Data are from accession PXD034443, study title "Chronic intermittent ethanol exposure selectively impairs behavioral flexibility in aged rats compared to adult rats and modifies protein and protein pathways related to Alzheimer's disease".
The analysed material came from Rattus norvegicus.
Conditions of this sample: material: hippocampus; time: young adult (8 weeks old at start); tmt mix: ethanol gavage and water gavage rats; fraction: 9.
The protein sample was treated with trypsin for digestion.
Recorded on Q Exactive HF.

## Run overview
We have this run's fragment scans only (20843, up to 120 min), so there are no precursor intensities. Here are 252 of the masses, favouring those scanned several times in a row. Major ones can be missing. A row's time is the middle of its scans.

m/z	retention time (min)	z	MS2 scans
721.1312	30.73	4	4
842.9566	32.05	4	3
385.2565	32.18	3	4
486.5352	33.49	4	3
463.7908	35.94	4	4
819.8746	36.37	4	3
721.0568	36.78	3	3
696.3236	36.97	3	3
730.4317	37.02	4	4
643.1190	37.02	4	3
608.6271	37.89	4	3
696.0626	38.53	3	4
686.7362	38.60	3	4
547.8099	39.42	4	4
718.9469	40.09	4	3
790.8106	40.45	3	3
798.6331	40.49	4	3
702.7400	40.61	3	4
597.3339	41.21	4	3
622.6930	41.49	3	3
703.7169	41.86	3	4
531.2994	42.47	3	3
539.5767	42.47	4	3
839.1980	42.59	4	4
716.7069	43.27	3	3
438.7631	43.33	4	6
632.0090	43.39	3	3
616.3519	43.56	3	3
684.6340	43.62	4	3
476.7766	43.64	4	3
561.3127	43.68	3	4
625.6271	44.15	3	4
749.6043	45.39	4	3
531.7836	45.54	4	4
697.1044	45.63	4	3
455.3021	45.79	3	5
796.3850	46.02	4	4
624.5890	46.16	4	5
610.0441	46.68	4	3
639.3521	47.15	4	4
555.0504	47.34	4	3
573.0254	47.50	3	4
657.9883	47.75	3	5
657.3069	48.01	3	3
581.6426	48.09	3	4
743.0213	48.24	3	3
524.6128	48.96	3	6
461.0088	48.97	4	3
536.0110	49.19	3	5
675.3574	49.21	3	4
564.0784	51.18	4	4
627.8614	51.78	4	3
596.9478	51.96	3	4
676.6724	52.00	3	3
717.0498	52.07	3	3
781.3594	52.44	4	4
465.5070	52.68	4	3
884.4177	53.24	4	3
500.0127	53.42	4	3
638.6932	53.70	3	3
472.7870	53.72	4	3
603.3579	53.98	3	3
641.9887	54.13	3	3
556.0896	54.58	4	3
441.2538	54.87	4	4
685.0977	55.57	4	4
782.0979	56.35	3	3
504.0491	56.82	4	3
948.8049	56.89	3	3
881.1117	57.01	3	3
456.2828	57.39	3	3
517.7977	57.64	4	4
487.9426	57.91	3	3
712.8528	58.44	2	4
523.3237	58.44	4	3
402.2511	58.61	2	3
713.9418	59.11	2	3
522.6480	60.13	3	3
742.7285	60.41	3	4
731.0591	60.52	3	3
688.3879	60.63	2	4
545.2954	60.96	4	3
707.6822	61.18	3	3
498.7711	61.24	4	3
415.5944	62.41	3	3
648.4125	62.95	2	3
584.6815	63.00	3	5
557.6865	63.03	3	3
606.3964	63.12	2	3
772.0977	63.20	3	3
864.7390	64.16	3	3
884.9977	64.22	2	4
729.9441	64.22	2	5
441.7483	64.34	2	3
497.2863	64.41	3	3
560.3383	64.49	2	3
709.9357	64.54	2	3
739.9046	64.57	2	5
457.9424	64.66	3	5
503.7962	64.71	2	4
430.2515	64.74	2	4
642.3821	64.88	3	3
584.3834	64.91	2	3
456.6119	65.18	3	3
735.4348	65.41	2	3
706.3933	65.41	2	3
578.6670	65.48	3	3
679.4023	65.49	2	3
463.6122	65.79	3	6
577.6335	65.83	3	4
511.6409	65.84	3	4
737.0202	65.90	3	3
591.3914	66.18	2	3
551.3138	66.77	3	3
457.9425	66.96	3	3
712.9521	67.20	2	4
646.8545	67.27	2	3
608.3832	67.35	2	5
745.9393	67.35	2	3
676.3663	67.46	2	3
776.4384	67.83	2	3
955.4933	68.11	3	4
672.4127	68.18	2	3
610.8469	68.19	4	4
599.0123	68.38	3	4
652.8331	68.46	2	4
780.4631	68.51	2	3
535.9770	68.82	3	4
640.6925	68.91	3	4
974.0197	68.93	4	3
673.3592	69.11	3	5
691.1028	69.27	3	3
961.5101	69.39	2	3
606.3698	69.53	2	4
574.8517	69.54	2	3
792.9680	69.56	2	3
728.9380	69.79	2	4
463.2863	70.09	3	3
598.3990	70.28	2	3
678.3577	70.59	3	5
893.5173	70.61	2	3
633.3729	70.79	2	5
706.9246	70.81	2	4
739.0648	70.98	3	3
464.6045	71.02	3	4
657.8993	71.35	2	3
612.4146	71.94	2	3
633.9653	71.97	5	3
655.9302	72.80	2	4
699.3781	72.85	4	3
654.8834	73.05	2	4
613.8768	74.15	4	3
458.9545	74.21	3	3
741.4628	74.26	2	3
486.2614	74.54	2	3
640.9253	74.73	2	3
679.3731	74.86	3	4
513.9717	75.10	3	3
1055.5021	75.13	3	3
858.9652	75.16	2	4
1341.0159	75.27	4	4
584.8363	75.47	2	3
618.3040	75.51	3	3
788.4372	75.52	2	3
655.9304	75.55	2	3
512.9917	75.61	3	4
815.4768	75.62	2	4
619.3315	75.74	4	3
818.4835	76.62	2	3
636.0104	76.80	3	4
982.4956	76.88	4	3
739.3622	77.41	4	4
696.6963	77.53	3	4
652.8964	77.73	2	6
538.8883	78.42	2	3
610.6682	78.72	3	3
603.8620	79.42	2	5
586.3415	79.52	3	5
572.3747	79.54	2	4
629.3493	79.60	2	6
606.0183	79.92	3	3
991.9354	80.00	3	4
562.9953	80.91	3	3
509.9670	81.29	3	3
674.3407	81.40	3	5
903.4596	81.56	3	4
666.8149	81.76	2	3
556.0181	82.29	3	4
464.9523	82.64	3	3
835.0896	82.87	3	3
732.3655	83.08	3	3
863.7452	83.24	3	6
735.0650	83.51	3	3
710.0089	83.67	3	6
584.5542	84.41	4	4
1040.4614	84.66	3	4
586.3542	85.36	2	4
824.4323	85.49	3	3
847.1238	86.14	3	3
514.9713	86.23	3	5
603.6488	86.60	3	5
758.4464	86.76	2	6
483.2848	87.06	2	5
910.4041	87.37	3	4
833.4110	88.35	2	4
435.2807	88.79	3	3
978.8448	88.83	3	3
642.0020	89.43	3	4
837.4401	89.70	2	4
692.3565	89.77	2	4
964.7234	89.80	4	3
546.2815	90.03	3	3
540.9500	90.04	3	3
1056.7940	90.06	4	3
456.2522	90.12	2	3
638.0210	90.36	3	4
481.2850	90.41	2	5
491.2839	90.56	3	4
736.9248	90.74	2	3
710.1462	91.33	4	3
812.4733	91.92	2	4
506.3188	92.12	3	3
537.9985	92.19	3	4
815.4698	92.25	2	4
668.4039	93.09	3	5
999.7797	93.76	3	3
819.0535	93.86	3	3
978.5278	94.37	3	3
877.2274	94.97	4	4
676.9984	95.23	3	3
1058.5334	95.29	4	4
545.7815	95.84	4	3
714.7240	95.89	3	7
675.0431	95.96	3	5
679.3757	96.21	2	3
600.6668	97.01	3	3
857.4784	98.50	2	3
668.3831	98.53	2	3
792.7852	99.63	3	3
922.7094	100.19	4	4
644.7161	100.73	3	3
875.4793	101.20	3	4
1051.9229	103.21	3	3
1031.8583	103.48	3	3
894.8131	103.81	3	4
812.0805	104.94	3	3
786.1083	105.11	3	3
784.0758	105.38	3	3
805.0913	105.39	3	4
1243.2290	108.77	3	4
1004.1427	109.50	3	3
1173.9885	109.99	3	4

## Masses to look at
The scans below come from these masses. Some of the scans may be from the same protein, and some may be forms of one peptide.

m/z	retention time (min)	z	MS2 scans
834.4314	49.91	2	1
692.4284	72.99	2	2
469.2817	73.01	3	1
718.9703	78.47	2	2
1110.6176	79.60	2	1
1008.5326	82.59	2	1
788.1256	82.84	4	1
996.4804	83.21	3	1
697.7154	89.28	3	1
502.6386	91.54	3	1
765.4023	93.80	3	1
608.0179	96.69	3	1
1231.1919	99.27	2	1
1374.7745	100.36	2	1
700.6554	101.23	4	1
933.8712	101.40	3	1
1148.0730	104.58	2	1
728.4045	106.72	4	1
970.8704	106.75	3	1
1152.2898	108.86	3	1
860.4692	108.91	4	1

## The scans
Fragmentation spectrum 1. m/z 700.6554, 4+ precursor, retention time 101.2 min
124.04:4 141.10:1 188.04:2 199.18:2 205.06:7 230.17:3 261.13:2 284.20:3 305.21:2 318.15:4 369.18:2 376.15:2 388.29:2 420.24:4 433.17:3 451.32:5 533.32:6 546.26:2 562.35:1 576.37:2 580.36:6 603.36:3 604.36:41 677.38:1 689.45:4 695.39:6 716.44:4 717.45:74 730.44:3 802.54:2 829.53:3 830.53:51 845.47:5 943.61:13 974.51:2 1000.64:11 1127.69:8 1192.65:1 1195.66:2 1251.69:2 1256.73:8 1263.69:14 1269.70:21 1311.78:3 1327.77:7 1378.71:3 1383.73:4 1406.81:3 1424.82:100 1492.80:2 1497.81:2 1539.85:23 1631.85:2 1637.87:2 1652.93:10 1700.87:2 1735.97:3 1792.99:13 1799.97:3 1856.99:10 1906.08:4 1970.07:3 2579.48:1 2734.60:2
Marked peaks: y1 +K(tmtpro) (451.32) | y2 +E (580.36) | y3 +D (695.39) | y4 +K(tmtpro) (1127.69) | y5 +E (1256.73) | y6 +A (1327.77) | y7 +P (1424.82) | y8 +D (1539.85) | y9 +L (1652.93) | y10 +M(ox) (1799.97) | y11 +G (1856.99) | y12 +L (1970.07) | b1 +(tmtpro)-D (420.24) | b2 +L (533.32) | b3 +A (604.36) | b4 +I (717.45) | b5 +L (830.53) | b6 +L (943.61) | b7 +G (1000.64) | y2-H2O (562.35) | y3-H2O (677.38) | y7-H2O (1406.81) | y10-CH4SO (1735.97) | y11-CH4SO (1792.99) | y12-CH4SO (1906.08) | b10-CH4SO (1311.78) | a3 (576.37) | a4 (689.45) | a5 (802.54) | GM(ox) internal (205.06) | M(ox)L internal (261.13) | LLG internal (284.20) | LGM(ox) internal (318.15) | M(ox)LD internal (376.15) | GM(ox)LD internal (433.17) | PAEK(tmtpro) internal (730.44) | PAEK(tmtpro)D internal (845.47) | PAEK(tmtpro)DE internal (974.51) | cleaved tag (305.21)
ID: (tmtpro)-DLAILLGM(ox)LDPAEK(tmtpro)DEK(tmtpro)
Reliability: almost certain

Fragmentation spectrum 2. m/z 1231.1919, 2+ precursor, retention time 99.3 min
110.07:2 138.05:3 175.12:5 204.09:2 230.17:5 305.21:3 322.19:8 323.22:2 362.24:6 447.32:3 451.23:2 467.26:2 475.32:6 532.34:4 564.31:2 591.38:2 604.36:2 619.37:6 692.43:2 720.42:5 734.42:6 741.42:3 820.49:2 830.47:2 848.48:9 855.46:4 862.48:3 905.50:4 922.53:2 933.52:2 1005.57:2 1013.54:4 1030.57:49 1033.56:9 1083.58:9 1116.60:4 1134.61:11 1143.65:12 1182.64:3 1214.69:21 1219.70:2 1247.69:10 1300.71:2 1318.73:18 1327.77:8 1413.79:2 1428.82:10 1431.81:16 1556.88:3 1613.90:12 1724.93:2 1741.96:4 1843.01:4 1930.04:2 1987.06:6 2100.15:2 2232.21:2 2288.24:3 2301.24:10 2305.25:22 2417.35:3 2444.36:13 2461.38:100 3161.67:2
Marked peaks: y1 +R (175.12) | y2 +F (322.19) | y3 +E (451.23) | y4 +I (564.31) | y6 +GL (734.42) | y7 +Q (862.48) | y8 +A (933.52) | y9 +P (1030.57) | y10 +L (1143.65) | y11 +A (1214.69) | y12 +I (1327.77) | y13 +T (1428.82) | y14 +Q (1556.88) | y15 +G (1613.90) | y16 +Q (1741.96) | y17 +T (1843.01) | y18 +S (1930.04) | y19 +G (1987.06) | y20 +L (2100.15) | b1 +(tmtpro)-G (362.24) | b2 +L (475.32) | b3 +G (532.34) | b4 +S (619.37) | b5 +T (720.42) | b6 +Q (848.48) | b7 +G (905.50) | b8 +Q (1033.56) | b9 +T (1134.61) | b10 +I (1247.69) | b11 +A (1318.73) | b12 +L (1431.81) | y9-NH3 (1013.54) | y16-NH3 (1724.93) | b6-H2O (830.47) | b9-H2O (1116.60) | b11-H2O (1300.71) | b12-H2O (1413.79) | a2 (447.32) | a4 (591.38) | a5 (692.43) | a6 (820.49) | a8 (1005.57) | a10 (1219.70) | prec (2461.38) | PAQGL internal (467.26) | cleaved tag (305.21)
ID: (tmtpro)-GLGSTQGQTIALPAQGLIEFR
Reliability: almost certain

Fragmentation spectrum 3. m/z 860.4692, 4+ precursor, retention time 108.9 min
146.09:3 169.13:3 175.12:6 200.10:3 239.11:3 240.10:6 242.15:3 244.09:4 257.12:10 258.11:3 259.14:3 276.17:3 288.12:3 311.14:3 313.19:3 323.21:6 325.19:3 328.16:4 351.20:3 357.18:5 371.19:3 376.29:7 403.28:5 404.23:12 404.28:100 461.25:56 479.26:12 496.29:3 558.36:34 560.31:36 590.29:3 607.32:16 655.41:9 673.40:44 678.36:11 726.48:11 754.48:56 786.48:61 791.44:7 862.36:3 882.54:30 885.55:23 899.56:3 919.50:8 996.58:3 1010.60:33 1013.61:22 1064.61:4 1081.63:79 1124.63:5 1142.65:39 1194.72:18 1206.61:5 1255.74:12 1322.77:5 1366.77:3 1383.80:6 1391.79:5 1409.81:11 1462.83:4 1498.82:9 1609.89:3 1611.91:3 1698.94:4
Marked peaks: y1 +R (175.12) | y2 +T (276.17) | y4 +GA (404.23) | y5 +G (461.25) | y6 +V (560.31) | y7 +L (673.40) | y8 +I (786.48) | y9 +V (885.55) | y10 +Q (1013.61) | y11 +E (1142.65) | y12 +I (1255.74) | y13 +Q (1383.80) | y14 +D (1498.82) | y15 +L (1611.91) | y16 +S (1698.94) | b1 +(tmtpro)-V (404.28) | b3 +PG (558.36) | b4 +P (655.41) | b5 +V (754.48) | b6 +Q (882.54) | b7 +Q (1010.60) | b8 +A (1081.63) | b9 +L (1194.72) | b10 +Q (1322.77) | b11 +S (1409.81) | b13 +AE (1609.89) | y2-NH3 (259.14) | y10-NH3 (996.58) | y11-H2O (1124.63) | y13-NH3 (1366.77) | b8-NH3 (1064.61) | b11-H2O (1391.79) | b12-H2O (1462.83) | a1 (376.29) | a5 (726.48) | QA internal (200.10) | EQ-H2O internal (240.10) | LQ internal (242.15) | DQ internal (244.09) | QQ internal (257.12) | EQ internal (258.11) | SAE internal (288.12) | QAL internal (313.19) | PVQ internal (325.19) | QQA internal (328.16) | PGPV internal (351.20) | LDQ internal (357.18) | QIE internal (371.19) | PGPVQ internal (479.26) | PGPVQQ internal (607.32)
ID: (tmtpro)-VPGPVQQALQSAEMSLDQIEQVILVGGATR
Reliability: almost certain

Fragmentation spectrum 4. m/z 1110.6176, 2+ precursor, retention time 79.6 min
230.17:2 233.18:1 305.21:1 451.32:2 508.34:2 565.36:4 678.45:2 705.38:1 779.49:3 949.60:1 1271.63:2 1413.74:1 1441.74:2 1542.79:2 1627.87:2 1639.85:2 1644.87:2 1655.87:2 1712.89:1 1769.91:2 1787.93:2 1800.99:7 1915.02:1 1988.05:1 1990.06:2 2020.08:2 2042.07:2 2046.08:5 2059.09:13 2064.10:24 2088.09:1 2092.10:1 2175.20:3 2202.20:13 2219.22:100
Marked peaks: y1 +K(tmtpro) (451.32) | y2 +G (508.34) | y3 +G (565.36) | y4 +L (678.45) | y5 +T (779.49) | y7 +GL (949.60) | y14 (1800.99) | b3 +(tmtpro)-DRE (705.38) | b8 (1271.63) | b10 +GL (1441.74) | b11 +T (1542.79) | b12 +L (1655.87) | b13 +G (1712.89) | b14 +G (1769.91) | y13-NH3 (1627.87) | a10 (1413.74) | cleaved tag (305.21)
ID: (tmtpro)-DREGFFTNGLTLGGK(tmtpro)
Reliability: almost certain

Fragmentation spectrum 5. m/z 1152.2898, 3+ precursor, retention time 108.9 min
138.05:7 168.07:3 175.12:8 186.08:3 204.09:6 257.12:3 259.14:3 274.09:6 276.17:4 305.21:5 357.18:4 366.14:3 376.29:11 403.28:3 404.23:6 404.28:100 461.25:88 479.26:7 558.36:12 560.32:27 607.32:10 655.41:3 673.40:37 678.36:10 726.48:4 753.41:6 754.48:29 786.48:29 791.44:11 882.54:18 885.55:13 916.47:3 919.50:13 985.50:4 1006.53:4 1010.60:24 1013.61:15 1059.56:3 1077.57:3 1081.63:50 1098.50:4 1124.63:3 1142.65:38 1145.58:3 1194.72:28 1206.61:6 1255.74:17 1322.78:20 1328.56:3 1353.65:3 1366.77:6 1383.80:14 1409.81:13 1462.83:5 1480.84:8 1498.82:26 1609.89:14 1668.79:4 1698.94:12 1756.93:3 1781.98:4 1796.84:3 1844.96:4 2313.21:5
Compared with scan 3, this peptide measures about 16.00 Da heavier. Shared peaks include scan 3's y8, y9, y10, y11, y12, y13, y14 and y16.
Marked peaks: y1 +R (175.12) | y2 +T (276.17) | y4 +GA (404.23) | y5 +G (461.25) | y6 +V (560.32) | y7 +L (673.40) | y8 +I (786.48) | y9 +V (885.55) | y10 +Q (1013.61) | y11 +E (1142.65) | y12 +I (1255.74) | y13 +Q (1383.80) | y14 +D (1498.82) | y16 +SL (1698.94) | b1 +(tmtpro)-V (404.28) | b3 +PG (558.36) | b4 +P (655.41) | b5 +V (754.48) | b6 +Q (882.54) | b7 +Q (1010.60) | b8 +A (1081.63) | b9 +L (1194.72) | b10 +Q (1322.78) | b11 +S (1409.81) | b12 +A (1480.84) | b13 +E (1609.89) | b14 +M(ox) (1756.93) | b19 (2313.21) | y2-NH3 (259.14) | y11-H2O (1124.63) | y13-NH3 (1366.77) | y17-CH4SO (1781.98) | b12-H2O (1462.83) | a1 (376.29) | a5 (726.48) | QQ internal (257.12) | LDQ internal (357.18) | PGPVQ internal (479.26) | PGPVQQ internal (607.32) | cleaved tag (305.21)
ID: (tmtpro)-VPGPVQQALQSAEM(ox)SLDQIEQVILVGGATR
Reliability: almost certain

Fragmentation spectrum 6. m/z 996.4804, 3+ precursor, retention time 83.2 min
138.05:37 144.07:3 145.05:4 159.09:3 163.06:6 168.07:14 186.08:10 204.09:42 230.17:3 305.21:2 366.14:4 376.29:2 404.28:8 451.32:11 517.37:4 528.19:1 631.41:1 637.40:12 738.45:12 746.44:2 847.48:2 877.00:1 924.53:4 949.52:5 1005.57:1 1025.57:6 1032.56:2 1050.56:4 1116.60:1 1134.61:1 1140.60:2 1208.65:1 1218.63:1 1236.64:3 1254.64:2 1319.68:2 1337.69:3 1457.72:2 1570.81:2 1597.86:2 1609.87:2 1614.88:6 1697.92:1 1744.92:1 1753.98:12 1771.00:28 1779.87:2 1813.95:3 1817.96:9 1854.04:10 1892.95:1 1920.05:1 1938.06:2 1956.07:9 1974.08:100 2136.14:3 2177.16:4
Marked peaks: y1 +K(tmtpro) (451.32) | y2 +W (637.40) | y3 +T (738.45) | y4 +W (924.53) | y5 +T (1025.57) | y6 +D (1140.60) | y7 +N (1254.64) | b1 +(tmtpro)-V (404.28) | b2 +I (517.37) | b3 +N (631.41) | b4 +D (746.44) | b5 +T (847.48) | b7 +WT (1134.61) | y7-H2O (1236.64) | b7-H2O (1116.60) | a1 (376.29) | HexNAc fragment oxonium (138.05) | HexNAc fragment oxonium (144.07) | HexNAc-2H2O oxonium (168.07) | HexNAc-H2O oxonium (186.08) | HexNAc oxonium (204.09) | HexHexNAc oxonium (366.14) | Hex2HexNAc oxonium (528.19) | Y0 (1771.00) | Y1 (1974.08) | Y2 (2177.16) | immonium W (159.09) | cleaved tag (305.21)
ID: (tmtpro)-VIN(HexNAc2Hex5)DTWTWK(tmtpro)
Reliability: highly likely

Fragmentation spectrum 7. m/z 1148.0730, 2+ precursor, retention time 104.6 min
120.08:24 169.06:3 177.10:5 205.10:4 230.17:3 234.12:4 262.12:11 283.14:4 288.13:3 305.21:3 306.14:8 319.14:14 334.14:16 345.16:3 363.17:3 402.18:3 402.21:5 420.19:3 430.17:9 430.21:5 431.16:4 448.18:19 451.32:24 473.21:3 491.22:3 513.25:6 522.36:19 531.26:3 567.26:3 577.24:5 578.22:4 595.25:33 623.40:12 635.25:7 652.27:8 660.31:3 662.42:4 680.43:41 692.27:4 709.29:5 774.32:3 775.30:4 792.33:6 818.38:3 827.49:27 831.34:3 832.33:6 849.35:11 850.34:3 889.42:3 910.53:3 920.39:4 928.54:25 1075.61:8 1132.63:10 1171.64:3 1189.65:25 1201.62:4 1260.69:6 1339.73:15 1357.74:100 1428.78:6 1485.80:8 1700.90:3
Marked peaks: y1 +K(tmtpro) (451.32) | y2 +A (522.36) | y3 +T (623.40) | y4 +G (680.43) | y5 +F (827.49) | y6 +T (928.54) | y7 +F (1075.61) | y8 +G (1132.63) | y9 +G (1189.65) | y10 +A (1260.69) | y11 +P (1357.74) | y12 +A (1428.78) | y13 +G (1485.80) | y16 +GGT (1700.90) | b3 +(ac)-SGF (334.14) | b4 +N (448.18) | b5 +F (595.25) | b6 +G (652.27) | b7 +G (709.29) | y4-H2O (662.42) | y6-H2O (910.53) | y9-H2O (1171.64) | y11-H2O (1339.73) | b2-H2O (169.06) | b4-H2O (430.17) | b4-NH3 (431.16) | b5-H2O (577.24) | b5-NH3 (578.22) | b6-NH3 (635.25) | b7-NH3 (692.27) | b8-H2O (792.33) | b9-H2O (849.35) | b9-NH3 (850.34) | b10-H2O (920.39) | a3 (306.14) | a4 (420.19) | a5 (567.26) | GF-CO internal (177.10) | GF internal (205.10) | FN-CO internal (234.12) | FN internal (262.12) | PAGG internal (283.14) | GFN internal (319.14) | FGGT internal (363.17) | PAGGF internal (430.21) | PAGGFT internal (531.26) | immonium F (120.08) | cleaved tag (305.21)
ID: (ac)-SGFNFGGTGAPAGGFTFGTAK(tmtpro)
Reliability: almost certain

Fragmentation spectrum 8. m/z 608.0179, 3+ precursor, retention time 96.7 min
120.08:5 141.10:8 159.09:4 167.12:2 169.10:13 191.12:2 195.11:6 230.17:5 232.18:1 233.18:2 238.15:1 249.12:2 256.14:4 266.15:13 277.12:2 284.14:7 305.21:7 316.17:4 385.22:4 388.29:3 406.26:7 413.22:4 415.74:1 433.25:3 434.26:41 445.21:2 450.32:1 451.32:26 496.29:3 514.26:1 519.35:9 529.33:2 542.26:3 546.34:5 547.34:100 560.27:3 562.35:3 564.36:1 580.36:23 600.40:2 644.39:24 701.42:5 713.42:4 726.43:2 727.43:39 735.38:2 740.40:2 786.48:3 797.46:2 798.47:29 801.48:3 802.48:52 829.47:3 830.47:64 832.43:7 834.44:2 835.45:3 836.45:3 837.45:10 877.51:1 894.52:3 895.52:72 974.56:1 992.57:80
Marked peaks: y1 +K(tmtpro) (451.32) | y2 +E (580.36) | y3 +F (727.43) | y4 +A (798.47) | y5 +P (895.52) | y6 +P (992.57) | b1 +(tmtpro)-E (434.26) | b2 +L (547.34) | b3 +P (644.39) | b4 +W (830.47) | y2-H2O (562.35) | y5-H2O (877.51) | y6-H2O (974.56) | b2-H2O (529.33) | a1 (406.26) | a2 (519.35) | a4 (802.48) | PA-CO internal (141.10) | PP-CO internal (167.12) | PA internal (169.10) | PP internal (195.11) | FE-CO internal (249.12) | PW-CO internal (256.14) | PPA internal (266.15) | FE internal (277.12) | PW internal (284.14) | PAF internal (316.17) | PPAF internal (413.22) | PAFE internal (445.21) | PPAFE internal (542.26) | immonium F (120.08) | immonium W (159.09) | cleaved tag (305.21)
ID: (tmtpro)-ELPWPPAFEK(tmtpro)
Reliability: almost certain

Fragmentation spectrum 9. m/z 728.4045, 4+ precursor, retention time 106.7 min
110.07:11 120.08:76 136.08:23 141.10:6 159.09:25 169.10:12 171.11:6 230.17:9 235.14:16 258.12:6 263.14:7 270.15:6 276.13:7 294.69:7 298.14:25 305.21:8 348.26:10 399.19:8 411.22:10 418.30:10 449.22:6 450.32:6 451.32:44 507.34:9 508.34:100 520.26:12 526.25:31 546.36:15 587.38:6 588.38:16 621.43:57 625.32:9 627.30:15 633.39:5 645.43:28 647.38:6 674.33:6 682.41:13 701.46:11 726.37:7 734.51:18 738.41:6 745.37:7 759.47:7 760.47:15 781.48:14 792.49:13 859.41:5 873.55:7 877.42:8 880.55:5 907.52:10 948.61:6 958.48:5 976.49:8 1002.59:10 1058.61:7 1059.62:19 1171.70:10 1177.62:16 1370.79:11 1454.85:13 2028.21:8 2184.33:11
Marked peaks: y1 +K(tmtpro) (451.32) | y2 +G (508.34) | y3 +I (621.43) | y4 +I (734.51) | y6 +DV (948.61) | b2 +YV (263.14) | b3 +W (449.22) | b4 +A (520.26) | b9 (877.42) | b10 +V (976.49) | b6-H2O (674.33) | b7-H2O (745.37) | b9-H2O (859.41) | b10-H2O (958.48) | a2 (235.14) | PA-CO internal (141.10) | PA internal (169.10) | IG internal (171.11) | WA internal (258.12) | TPA internal (270.15) | FQ internal (276.13) | PAE internal (298.14) | TPAE internal (399.19) | PAEI internal (411.22) | PAEID internal (526.25) | PAEIDV internal (625.32) | immonium F (120.08) | immonium Y (136.08) | immonium W (159.09) | cleaved tag (305.21)
ID: YVWAATAGGVFQSITPAEIDVIIGK(tmtpro)
Reliability: highly likely

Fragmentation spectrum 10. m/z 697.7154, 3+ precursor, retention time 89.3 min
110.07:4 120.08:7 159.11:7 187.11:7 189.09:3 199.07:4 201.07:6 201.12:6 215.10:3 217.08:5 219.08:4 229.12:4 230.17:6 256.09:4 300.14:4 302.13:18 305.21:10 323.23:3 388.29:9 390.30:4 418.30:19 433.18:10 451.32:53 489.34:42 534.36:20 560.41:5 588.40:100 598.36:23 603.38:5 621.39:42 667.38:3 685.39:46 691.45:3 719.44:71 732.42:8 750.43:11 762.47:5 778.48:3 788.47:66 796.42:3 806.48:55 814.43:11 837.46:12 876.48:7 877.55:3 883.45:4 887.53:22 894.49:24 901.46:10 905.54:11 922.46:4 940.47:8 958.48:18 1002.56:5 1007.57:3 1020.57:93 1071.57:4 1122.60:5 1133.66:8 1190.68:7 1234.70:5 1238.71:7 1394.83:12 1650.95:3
Marked peaks: y1 +K(tmtpro) (451.32) | y2 +M(ox) (598.36) | y3 +S (685.39) | y4 +E (814.43) | y5 +S (901.46) | y6 +G (958.48) | y7 +L (1071.57) | b1 +(tmtpro)-L (418.30) | b2 +A (489.34) | b3 +V (588.40) | b4 +M (719.44) | b5 +S (806.48) | b6 +V (905.54) | b7 +D (1020.57) | b8 +L (1133.66) | b9 +G (1190.68) | y2-CH4SO (534.36) | y3-CH4SO (621.39) | y3-H2O (667.38) | y4-CH4SO (750.43) | y4-H2O (796.42) | y5-CH4SO (837.46) | y5-H2O (883.45) | y6-CH4SO (894.49) | y6-H2O (940.47) | y7-CH4SO (1007.57) | y8-CH4SO (1122.60) | b5-H2O (788.47) | b6-H2O (887.53) | b7-H2O (1002.56) | a1 (390.30) | a3 (560.41) | a4 (691.45) | a5 (778.48) | a6 (877.55) | SV-CO internal (159.11) | SV internal (187.11) | SE-CO internal (189.09) | SE-H2O internal (199.07) | MS-H2O internal (201.07) | DL-CO internal (201.12) | VD internal (215.10) | SE internal (217.08) | MS internal (219.08) | DL internal (229.12) | SVD internal (302.13) | MSVD internal (433.18) | cleaved tag (305.21)
ID: (tmtpro)-LAVMSVDLGSESM(ox)K(tmtpro)
Reliability: almost certain

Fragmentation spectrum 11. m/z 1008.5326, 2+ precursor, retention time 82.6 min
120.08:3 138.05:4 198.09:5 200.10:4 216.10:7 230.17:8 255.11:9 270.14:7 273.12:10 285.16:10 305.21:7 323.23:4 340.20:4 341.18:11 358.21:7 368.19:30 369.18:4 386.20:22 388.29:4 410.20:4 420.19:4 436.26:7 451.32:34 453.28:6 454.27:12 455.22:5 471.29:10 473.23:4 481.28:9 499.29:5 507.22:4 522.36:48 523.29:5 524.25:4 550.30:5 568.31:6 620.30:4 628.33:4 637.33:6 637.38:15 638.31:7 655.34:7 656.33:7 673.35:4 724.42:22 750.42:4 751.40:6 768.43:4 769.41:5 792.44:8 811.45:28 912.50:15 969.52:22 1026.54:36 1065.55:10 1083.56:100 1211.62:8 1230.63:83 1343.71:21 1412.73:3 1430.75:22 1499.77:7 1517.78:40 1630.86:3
Marked peaks: y1 +K(tmtpro) (451.32) | y2 +A (522.36) | y3 +D (637.38) | y4 +S (724.42) | y5 +S (811.45) | y6 +T (912.50) | y7 +G (969.52) | y8 +G (1026.54) | y9 +G (1083.56) | y10 +F (1230.63) | y11 +L (1343.71) | y12 +S (1430.75) | y13 +S (1517.78) | y14 +I (1630.86) | b3 +LGN (285.16) | b4 +T (386.20) | b5 +I (499.29) | b7 +SS (673.35) | y9-H2O (1065.55) | y12-H2O (1412.73) | y13-H2O (1499.77) | b4-H2O (368.19) | b4-NH3 (369.18) | b5-H2O (481.28) | b6-H2O (568.31) | b7-H2O (655.34) | b7-NH3 (656.33) | b8-H2O (768.43) | b8-NH3 (769.41) | a4 (358.21) | a5 (471.29) | NT-H2O internal (198.09) | NT internal (216.10) | GNT-H2O internal (255.11) | GNT internal (273.12) | immonium F (120.08) | cleaved tag (305.21)
ID: LGNTISSLFGGGTSSDAK(tmtpro)
Reliability: almost certain

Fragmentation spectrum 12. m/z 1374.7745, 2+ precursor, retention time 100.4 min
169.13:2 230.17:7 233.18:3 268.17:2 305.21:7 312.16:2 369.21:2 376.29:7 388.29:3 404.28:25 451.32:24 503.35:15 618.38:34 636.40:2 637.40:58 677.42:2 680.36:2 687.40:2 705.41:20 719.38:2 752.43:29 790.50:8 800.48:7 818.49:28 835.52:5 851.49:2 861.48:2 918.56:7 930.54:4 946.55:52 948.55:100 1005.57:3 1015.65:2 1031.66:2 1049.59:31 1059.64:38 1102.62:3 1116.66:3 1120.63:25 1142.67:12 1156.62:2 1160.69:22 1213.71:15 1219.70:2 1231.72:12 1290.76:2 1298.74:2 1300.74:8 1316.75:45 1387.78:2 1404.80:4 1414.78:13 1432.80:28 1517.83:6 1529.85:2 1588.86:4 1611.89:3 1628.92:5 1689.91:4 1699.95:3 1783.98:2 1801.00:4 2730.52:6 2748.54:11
Marked peaks: y1 +K(tmtpro) (451.32) | y2 +W (637.40) | y3 +D (752.43) | y4 +V (851.49) | y5 +P (948.55) | y6 +T (1049.59) | y7 +A (1120.63) | y8 +V (1219.70) | y9 +P (1316.75) | y11 +SN (1517.83) | y12 +A (1588.86) | y13 +T (1689.91) | b1 +(tmtpro)-V (404.28) | b2 +V (503.35) | b3 +D (618.38) | b4 +S (705.41) | b5 +L (818.49) | b6 +Q (946.55) | b7 +L (1059.64) | b8 +T (1160.69) | b9 +A (1231.72) | b11 +SN (1432.80) | b12 +P (1529.85) | b13 +V (1628.92) | b14 +A (1699.95) | b15 +T (1801.00) | y5-H2O (930.54) | y7-H2O (1102.62) | y9-H2O (1298.74) | b4-H2O (687.40) | b5-H2O (800.48) | b8-H2O (1142.67) | b9-H2O (1213.71) | b10-H2O (1300.74) | b11-H2O (1414.78) | b13-NH3 (1611.89) | b15-NH3 (1783.98) | a1 (376.29) | a4 (677.42) | a5 (790.50) | a6 (918.56) | a11 (1404.80) | prec (2748.54) | PVA internal (268.17) | PVD internal (312.16) | PVAT internal (369.21) | cleaved tag (305.21)
ID: (tmtpro)-VVDSLQLTASNPVATPVDWK(tmtpro)
Reliability: almost certain

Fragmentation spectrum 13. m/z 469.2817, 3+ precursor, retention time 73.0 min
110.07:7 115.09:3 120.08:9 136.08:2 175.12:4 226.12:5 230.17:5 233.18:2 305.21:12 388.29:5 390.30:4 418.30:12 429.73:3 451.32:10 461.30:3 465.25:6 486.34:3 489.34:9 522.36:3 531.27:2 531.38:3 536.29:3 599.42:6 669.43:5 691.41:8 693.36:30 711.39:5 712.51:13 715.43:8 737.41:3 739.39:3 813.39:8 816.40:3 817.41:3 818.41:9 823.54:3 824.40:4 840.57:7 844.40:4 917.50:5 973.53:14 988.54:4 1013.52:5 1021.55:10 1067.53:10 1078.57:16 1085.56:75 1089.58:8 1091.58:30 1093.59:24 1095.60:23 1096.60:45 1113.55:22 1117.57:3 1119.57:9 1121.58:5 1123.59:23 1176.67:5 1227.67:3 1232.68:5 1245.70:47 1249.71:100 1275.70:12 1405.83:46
Marked peaks: y1 +K(tmtpro) (451.32) | y2 +A (522.36) | y3 +F (669.43) | y5 +PE(na) (917.50) | y6 +A (988.54) | b1 +(tmtpro)-L (418.30) | b2 +A (489.34) | b4 +PE(na) (737.41) | a1 (390.30) | prec (1405.83) | immonium F (120.08) | cleaved tag (305.21)
ID: (tmtpro)-LAPEFAK(tmtpro) with a sodium ion in place of a proton (+21.982 Da) (unlocalised)
Reliability: about even

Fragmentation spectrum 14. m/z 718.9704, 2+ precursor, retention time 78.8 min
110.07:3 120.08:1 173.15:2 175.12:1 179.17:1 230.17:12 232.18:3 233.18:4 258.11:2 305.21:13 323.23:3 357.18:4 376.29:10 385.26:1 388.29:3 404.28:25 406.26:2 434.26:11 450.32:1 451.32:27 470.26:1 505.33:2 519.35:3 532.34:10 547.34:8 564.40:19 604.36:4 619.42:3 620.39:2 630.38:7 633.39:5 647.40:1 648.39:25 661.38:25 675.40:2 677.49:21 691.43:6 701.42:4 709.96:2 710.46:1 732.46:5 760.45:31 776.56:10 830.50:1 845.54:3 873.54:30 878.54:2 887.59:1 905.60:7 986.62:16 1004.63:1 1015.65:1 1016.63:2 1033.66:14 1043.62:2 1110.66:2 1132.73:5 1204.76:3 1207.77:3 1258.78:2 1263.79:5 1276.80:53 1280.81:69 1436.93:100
Marked peaks: y1 +K(tmtpro) (451.32) | y2 +L (564.40) | y3 +L (677.49) | y4 +V (776.56) | y5 +E (905.60) | y6 +Q (1033.66) | b1 +(tmtpro)-V (404.28) | b2 +Q (532.34) | b3 +E (661.38) | b4 +V (760.45) | b5 +L (873.54) | b6 +L (986.62) | y5-H2O (887.59) | y6-H2O (1015.65) | y6-NH3 (1016.63) | a1 (376.29) | a3 (633.39) | a4 (732.46) | a5 (845.54) | prec-H2O++ (709.96) | prec-NH3++ (710.46) | prec (1436.93) | QEV internal (357.18) | QEVL internal (470.26) | cleaved tag (305.21)
ID: (tmtpro)-VQEVLLK(tmtpro)
Reliability: almost certain

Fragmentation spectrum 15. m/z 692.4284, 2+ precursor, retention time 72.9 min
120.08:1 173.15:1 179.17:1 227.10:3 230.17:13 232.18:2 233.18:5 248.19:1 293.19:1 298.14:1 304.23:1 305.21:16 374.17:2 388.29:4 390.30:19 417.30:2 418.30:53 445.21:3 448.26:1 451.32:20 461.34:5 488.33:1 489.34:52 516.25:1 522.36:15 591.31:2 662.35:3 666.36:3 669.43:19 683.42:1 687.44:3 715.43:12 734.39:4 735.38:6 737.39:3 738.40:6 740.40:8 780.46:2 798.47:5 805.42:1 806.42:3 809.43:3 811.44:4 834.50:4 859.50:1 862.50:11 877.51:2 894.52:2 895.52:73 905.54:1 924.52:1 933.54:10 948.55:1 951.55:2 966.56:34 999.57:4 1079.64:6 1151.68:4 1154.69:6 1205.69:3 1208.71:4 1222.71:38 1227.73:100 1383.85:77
Marked peaks: y1 +K(tmtpro) (451.32) | y2 +A (522.36) | y3 +F (669.43) | y4 +E (798.47) | y5 +P (895.52) | y5++ (448.26) | y6 +A (966.56) | b1 +(tmtpro)-L (418.30) | b2 +A (489.34) | b4 +PE (715.43) | b5 +F (862.50) | b6 +A (933.54) | y4-H2O (780.46) | y5-H2O (877.51) | y6-H2O (948.55) | a1 (390.30) | a2 (461.34) | a4 (687.44) | a5 (834.50) | a6 (905.54) | prec-H2O++ (683.42) | prec (1383.85) | PE internal (227.10) | APE internal (298.14) | PEF internal (374.17) | APEF internal (445.21) | immonium F (120.08) | cleaved tag (305.21)
ID: (tmtpro)-LAPEFAK(tmtpro)
Reliability: almost certain

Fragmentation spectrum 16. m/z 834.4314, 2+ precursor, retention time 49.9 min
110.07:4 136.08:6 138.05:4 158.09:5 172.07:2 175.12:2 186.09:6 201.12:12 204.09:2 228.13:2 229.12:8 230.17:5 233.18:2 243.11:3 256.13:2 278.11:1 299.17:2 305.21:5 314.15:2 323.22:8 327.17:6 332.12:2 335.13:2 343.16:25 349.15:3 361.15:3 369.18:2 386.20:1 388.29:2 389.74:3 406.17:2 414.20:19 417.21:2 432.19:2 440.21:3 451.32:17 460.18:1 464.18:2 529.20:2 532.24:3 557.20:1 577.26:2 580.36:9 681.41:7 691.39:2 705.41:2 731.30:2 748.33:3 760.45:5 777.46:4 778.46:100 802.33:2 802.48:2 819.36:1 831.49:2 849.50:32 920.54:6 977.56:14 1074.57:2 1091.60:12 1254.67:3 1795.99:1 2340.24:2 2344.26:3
Marked peaks: y1 +K(tmtpro) (451.32) | y2 +E (580.36) | y3 +T (681.41) | y4 +P (778.46) | y5 +A (849.50) | y6 +A (920.54) | y7 +G (977.56) | y8 +N (1091.60) | y9 +Y (1254.67) | b2 +DI (229.12) | b3 +N (343.16) | b4 +A (414.20) | b5 +Y (577.26) | b7 +NG (748.33) | b8 +A (819.36) | y4-H2O (760.45) | y5-H2O (831.49) | y8-NH3 (1074.57) | b7-NH3 (731.30) | b8-NH3 (802.33) | a2 (201.12) | a4 (386.20) | NA-CO internal (158.09) | NG internal (172.07) | NA internal (186.09) | IN internal (228.13) | NGA internal (243.11) | YN internal (278.11) | INA internal (299.17) | NGAA internal (314.15) | YNG internal (335.13) | NAY internal (349.15) | AYNG internal (406.17) | immonium Y (136.08) | cleaved tag (305.21)
ID: DINAYNGAAPTEK(tmtpro)
Reliability: almost certain

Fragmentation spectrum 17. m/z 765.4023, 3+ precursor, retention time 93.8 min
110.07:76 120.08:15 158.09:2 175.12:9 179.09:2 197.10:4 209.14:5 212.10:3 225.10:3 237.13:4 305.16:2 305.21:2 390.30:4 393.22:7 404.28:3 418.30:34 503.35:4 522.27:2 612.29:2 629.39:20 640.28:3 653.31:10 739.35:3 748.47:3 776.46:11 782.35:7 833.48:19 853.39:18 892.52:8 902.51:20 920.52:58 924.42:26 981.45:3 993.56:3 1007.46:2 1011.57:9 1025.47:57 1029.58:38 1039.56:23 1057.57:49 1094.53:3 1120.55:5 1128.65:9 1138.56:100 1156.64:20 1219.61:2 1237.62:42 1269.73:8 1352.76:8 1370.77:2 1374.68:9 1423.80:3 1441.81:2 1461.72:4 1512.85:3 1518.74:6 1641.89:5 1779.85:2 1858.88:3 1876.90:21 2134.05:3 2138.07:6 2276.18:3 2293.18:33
Marked peaks: y1 +R (175.12) | y3 +AF (393.22) | y4 +E (522.27) | y5 +M (653.31) | y6 +E (782.35) | y7 +A (853.39) | y8 +A (924.42) | y9 +T (1025.47) | y10 +L (1138.56) | y11 +V (1237.62) | y12 +H (1374.68) | y13 +S (1461.72) | y14 +G (1518.74) | y16 +NF (1779.85) | y17 +P (1876.90) | b1 +(tmtpro)-L (418.30) | b3 +PN (629.39) | b4 +F (776.46) | b5 +G (833.48) | b6 +S (920.52) | b7 +H (1057.57) | b8 +V (1156.64) | b9 +L (1269.73) | b10 +T (1370.77) | b11 +A (1441.81) | b12 +A (1512.85) | b13 +E (1641.89) | y1-NH3 (158.09) | y2-NH3 (305.16) | y9-H2O (1007.46) | y10-H2O (1120.55) | y11-H2O (1219.61) | y17-H2O (1858.88) | b6-H2O (902.51) | b7-H2O (1039.56) | b10-H2O (1352.76) | b11-H2O (1423.80) | a1 (390.30) | a4 (748.47) | a6 (892.52) | a7 (1029.58) | a8 (1128.65) | SH-CO internal (197.10) | HV-CO internal (209.14) | PN internal (212.10) | SH internal (225.10) | HV internal (237.13) | PNFGSH internal (640.28) | immonium H (110.07) | immonium F (120.08) | cleaved tag (305.21)
ID: (tmtpro)-LPNFGSHVLTAAEMEAFR
Reliability: almost certain

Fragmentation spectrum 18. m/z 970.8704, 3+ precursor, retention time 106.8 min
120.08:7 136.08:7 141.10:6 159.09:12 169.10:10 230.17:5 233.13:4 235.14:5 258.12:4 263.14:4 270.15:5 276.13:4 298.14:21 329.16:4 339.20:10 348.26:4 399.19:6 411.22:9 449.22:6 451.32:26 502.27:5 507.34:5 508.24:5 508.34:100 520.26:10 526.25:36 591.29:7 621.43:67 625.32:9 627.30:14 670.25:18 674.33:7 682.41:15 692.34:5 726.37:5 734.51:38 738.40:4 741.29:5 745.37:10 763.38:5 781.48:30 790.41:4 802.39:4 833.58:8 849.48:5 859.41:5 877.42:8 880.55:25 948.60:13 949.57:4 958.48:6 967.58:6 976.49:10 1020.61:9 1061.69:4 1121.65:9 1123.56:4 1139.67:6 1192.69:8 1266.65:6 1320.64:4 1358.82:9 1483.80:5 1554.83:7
The same neutral mass as scan 9, at another charge and at about the same time. The peaks in common include that scan's b4, b9, b10, y1, y2, y3, y4 and y6.
Marked peaks: y1 +K(tmtpro) (451.32) | y2 +G (508.34) | y3 +I (621.43) | y4 +I (734.51) | y5 +V (833.58) | y6 +D (948.60) | y7 +I (1061.69) | y10 +PAE (1358.82) | b2 +YV (263.14) | b3 +W (449.22) | b4 +A (520.26) | b5 +A (591.29) | b6 +T (692.34) | b7 +A (763.38) | b9 +GG (877.42) | b10 +V (976.49) | b11 +F (1123.56) | b6-H2O (674.33) | b7-H2O (745.37) | b8-H2O (802.39) | b9-H2O (859.41) | b10-H2O (958.48) | b13-H2O (1320.64) | a2 (235.14) | PA-CO internal (141.10) | PA internal (169.10) | WA internal (258.12) | TPA internal (270.15) | FQ internal (276.13) | PAE internal (298.14) | WAA internal (329.16) | TPAE internal (399.19) | PAEI internal (411.22) | PAEID internal (526.25) | PAEIDV internal (625.32) | immonium F (120.08) | immonium Y (136.08) | immonium W (159.09)
ID: YVWAATAGGVFQSITPAEIDVIIGK(tmtpro)
Reliability: almost certain

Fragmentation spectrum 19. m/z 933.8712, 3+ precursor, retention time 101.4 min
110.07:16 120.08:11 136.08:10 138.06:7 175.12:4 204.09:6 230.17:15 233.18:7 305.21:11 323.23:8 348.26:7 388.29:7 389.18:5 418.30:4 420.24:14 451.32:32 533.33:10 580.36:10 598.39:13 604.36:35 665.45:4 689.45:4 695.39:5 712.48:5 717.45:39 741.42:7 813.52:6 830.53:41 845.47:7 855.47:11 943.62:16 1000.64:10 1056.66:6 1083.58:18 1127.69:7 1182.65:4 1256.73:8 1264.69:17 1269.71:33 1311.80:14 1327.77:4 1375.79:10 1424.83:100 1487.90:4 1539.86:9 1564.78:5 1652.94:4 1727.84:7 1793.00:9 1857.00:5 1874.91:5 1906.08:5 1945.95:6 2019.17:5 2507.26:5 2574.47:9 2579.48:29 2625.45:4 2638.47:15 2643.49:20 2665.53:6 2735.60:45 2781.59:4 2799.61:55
Same neutral mass as scan 1, in a different charge state and at about the same time. Shared peaks include scan 1's y3, y4, y5, y6, y7, y8, y9 and y11.
Marked peaks: y1 +K(tmtpro) (451.32) | y2 +E (580.36) | y3 +D (695.39) | y4 +K(tmtpro) (1127.69) | y5 +E (1256.73) | y6 +A (1327.77) | y7 +P (1424.83) | y8 +D (1539.86) | y9 +L (1652.94) | y11 +GM(ox) (1857.00) | b1 +(tmtpro)-D (420.24) | b2 +L (533.33) | b3 +A (604.36) | b4 +I (717.45) | b5 +L (830.53) | b6 +L (943.62) | b7 +G (1000.64) | b10 +M(ox)LD (1375.79) | y11-CH4SO (1793.00) | y12-CH4SO (1906.08) | y13-CH4SO (2019.17) | a4 (689.45) | prec (2799.61) | PAEK(tmtpro)D internal (845.47) | cleaved tag (305.21)
ID: (tmtpro)-DLAILLGM(ox)LDPAEK(tmtpro)DEK(tmtpro)
Reliability: almost certain

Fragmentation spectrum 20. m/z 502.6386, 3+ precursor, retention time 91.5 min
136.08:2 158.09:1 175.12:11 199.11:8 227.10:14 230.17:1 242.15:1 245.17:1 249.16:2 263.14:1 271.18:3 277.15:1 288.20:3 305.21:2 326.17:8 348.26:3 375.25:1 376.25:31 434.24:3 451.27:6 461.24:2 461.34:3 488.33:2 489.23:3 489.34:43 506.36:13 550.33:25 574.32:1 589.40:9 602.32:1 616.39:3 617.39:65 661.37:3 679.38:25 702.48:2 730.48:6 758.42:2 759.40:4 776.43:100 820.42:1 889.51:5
Marked peaks: y1 +R (175.12) | y2 +L (288.20) | y3 +Y (451.27) | y4 +V (550.33) | y5 +E (679.38) | y6 +P (776.43) | y7 +I (889.51) | b1 +(tmtpro)-A (376.25) | b2 +L (489.34) | b3 +Q (617.39) | b4 +I (730.48) | y1-NH3 (158.09) | y2-NH3 (271.18) | y3-NH3 (434.24) | y5-H2O (661.37) | y6-H2O (758.42) | y6-NH3 (759.40) | a1 (348.26) | a2 (461.34) | a3 (589.40) | a4 (702.48) | PE-CO internal (199.11) | PE internal (227.10) | LQ internal (242.15) | YL-CO internal (249.16) | VY internal (263.14) | YL internal (277.15) | PEV internal (326.17) | PEVY internal (489.23) | PEVYL internal (602.32) | immonium Y (136.08) | cleaved tag (305.21)
ID: (tmtpro)-ALQIPEVYLR
Reliability: almost certain

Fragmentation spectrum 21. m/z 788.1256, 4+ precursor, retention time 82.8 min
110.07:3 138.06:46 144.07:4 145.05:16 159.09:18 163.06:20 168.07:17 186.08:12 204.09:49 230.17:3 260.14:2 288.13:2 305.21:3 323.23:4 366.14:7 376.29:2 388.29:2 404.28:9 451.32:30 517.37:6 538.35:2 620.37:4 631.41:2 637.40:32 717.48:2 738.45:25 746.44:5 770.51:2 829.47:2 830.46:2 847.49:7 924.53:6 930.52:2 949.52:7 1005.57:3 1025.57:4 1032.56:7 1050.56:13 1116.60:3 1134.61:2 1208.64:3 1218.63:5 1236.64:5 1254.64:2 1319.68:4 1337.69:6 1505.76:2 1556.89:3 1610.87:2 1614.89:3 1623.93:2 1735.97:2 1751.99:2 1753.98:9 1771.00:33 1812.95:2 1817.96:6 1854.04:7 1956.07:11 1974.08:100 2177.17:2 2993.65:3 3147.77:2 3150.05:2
Marked peaks: y1 +K(tmtpro) (451.32) | y2 +W (637.40) | y3 +T (738.45) | y4 +W (924.53) | y5 +T (1025.57) | y7 +ND (1254.64) | b1 +(tmtpro)-V (404.28) | b2 +I (517.37) | b3 +N (631.41) | b4 +D (746.44) | b5 +T (847.49) | b7 +WT (1134.61) | y2-NH3 (620.37) | y7-H2O (1236.64) | b5-H2O (829.47) | b5-NH3 (830.46) | b7-H2O (1116.60) | a1 (376.29) | HexNAc fragment oxonium (138.06) | HexNAc fragment oxonium (144.07) | HexNAc-2H2O oxonium (168.07) | HexNAc-H2O oxonium (186.08) | HexNAc oxonium (204.09) | HexHexNAc oxonium (366.14) | Y0 (1771.00) | Y1 (1974.08) | Y2 (2177.17) | TW-CO internal (260.14) | TW internal (288.13) | immonium W (159.09) | cleaved tag (305.21)
ID: (tmtpro)-VIN(HexNAc2Hex6)DTWTWK(tmtpro)
Reliability: highly likely

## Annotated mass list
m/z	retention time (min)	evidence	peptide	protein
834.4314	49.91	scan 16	DINAYNGAAPTEK(tmtpro)	Prdx6
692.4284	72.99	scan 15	(tmtpro)-LAPEFAK(tmtpro)	Prdx6
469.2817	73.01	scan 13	(tmtpro)-LAPEFAK(tmtpro) + a sodium ion in place of a proton (+21.982 Da) (site open) (only a guess)	Prdx6, if the peptide is right
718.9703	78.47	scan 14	(tmtpro)-VQEVLLK(tmtpro)	Hyou1
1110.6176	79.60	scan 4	(tmtpro)-DREGFFTNGLTLGGK(tmtpro)	Pfn2
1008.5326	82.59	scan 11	LGNTISSLFGGGTSSDAK(tmtpro)	Hyou1
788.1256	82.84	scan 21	(tmtpro)-VIN(HexNAc2Hex6)DTWTWK(tmtpro)	Hyou1
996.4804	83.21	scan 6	(tmtpro)-VIN(HexNAc2Hex5)DTWTWK(tmtpro)	Hyou1
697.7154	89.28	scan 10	(tmtpro)-LAVMSVDLGSESM(ox)K(tmtpro)	Hyou1
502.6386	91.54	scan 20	(tmtpro)-ALQIPEVYLR	Gapvd1
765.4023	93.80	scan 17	(tmtpro)-LPNFGSHVLTAAEMEAFR	Gapvd1
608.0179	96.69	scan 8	(tmtpro)-ELPWPPAFEK(tmtpro)	Dpp3
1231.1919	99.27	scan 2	(tmtpro)-GLGSTQGQTIALPAQGLIEFR	Pura
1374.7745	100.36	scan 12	(tmtpro)-VVDSLQLTASNPVATPVDWK(tmtpro)	Prdx6
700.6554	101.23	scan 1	(tmtpro)-DLAILLGM(ox)LDPAEK(tmtpro)DEK(tmtpro)	Prdx6
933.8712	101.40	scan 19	(tmtpro)-DLAILLGM(ox)LDPAEK(tmtpro)DEK(tmtpro)	Prdx6
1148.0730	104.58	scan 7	(ac)-SGFNFGGTGAPAGGFTFGTAK(tmtpro)	Nup62
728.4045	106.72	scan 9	YVWAATAGGVFQSITPAEIDVIIGK(tmtpro)	Pfn2
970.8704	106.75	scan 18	YVWAATAGGVFQSITPAEIDVIIGK(tmtpro)	Pfn2
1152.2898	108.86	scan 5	(tmtpro)-VPGPVQQALQSAEM(ox)SLDQIEQVILVGGATR	a variant or close relative of Hyou1
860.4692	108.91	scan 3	(tmtpro)-VPGPVQQALQSAEMSLDQIEQVILVGGATR	a variant or close relative of Hyou1

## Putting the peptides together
- Scans 1, 12, 15, 16 and 19: 4 peptides of Peroxiredoxin-6 (Prdx6, O35244). These scans cover residues 57-63, 85-97, 109-125 and 163-182 of its 224 residues. Scan 13 may belong here too.
- Scans 3, 5, 6, 10, 11, 14 and 21: 5 peptides of Hypoxia up-regulated protein 1 (Hyou1, Q63617) or of its close relatives.
- Scans 4, 9 and 18: 2 peptides of Profilin-2 (Pfn2, Q9EPC6). These scans cover residues 30-69 of its 140 residues.
- Scans 17 and 20: 2 peptides of GTPase activating protein and VPS9 domains 1 (Gapvd1, A0A8I5Y674). These scans cover residues 898-915 and 1340-1349 of its 1457 residues.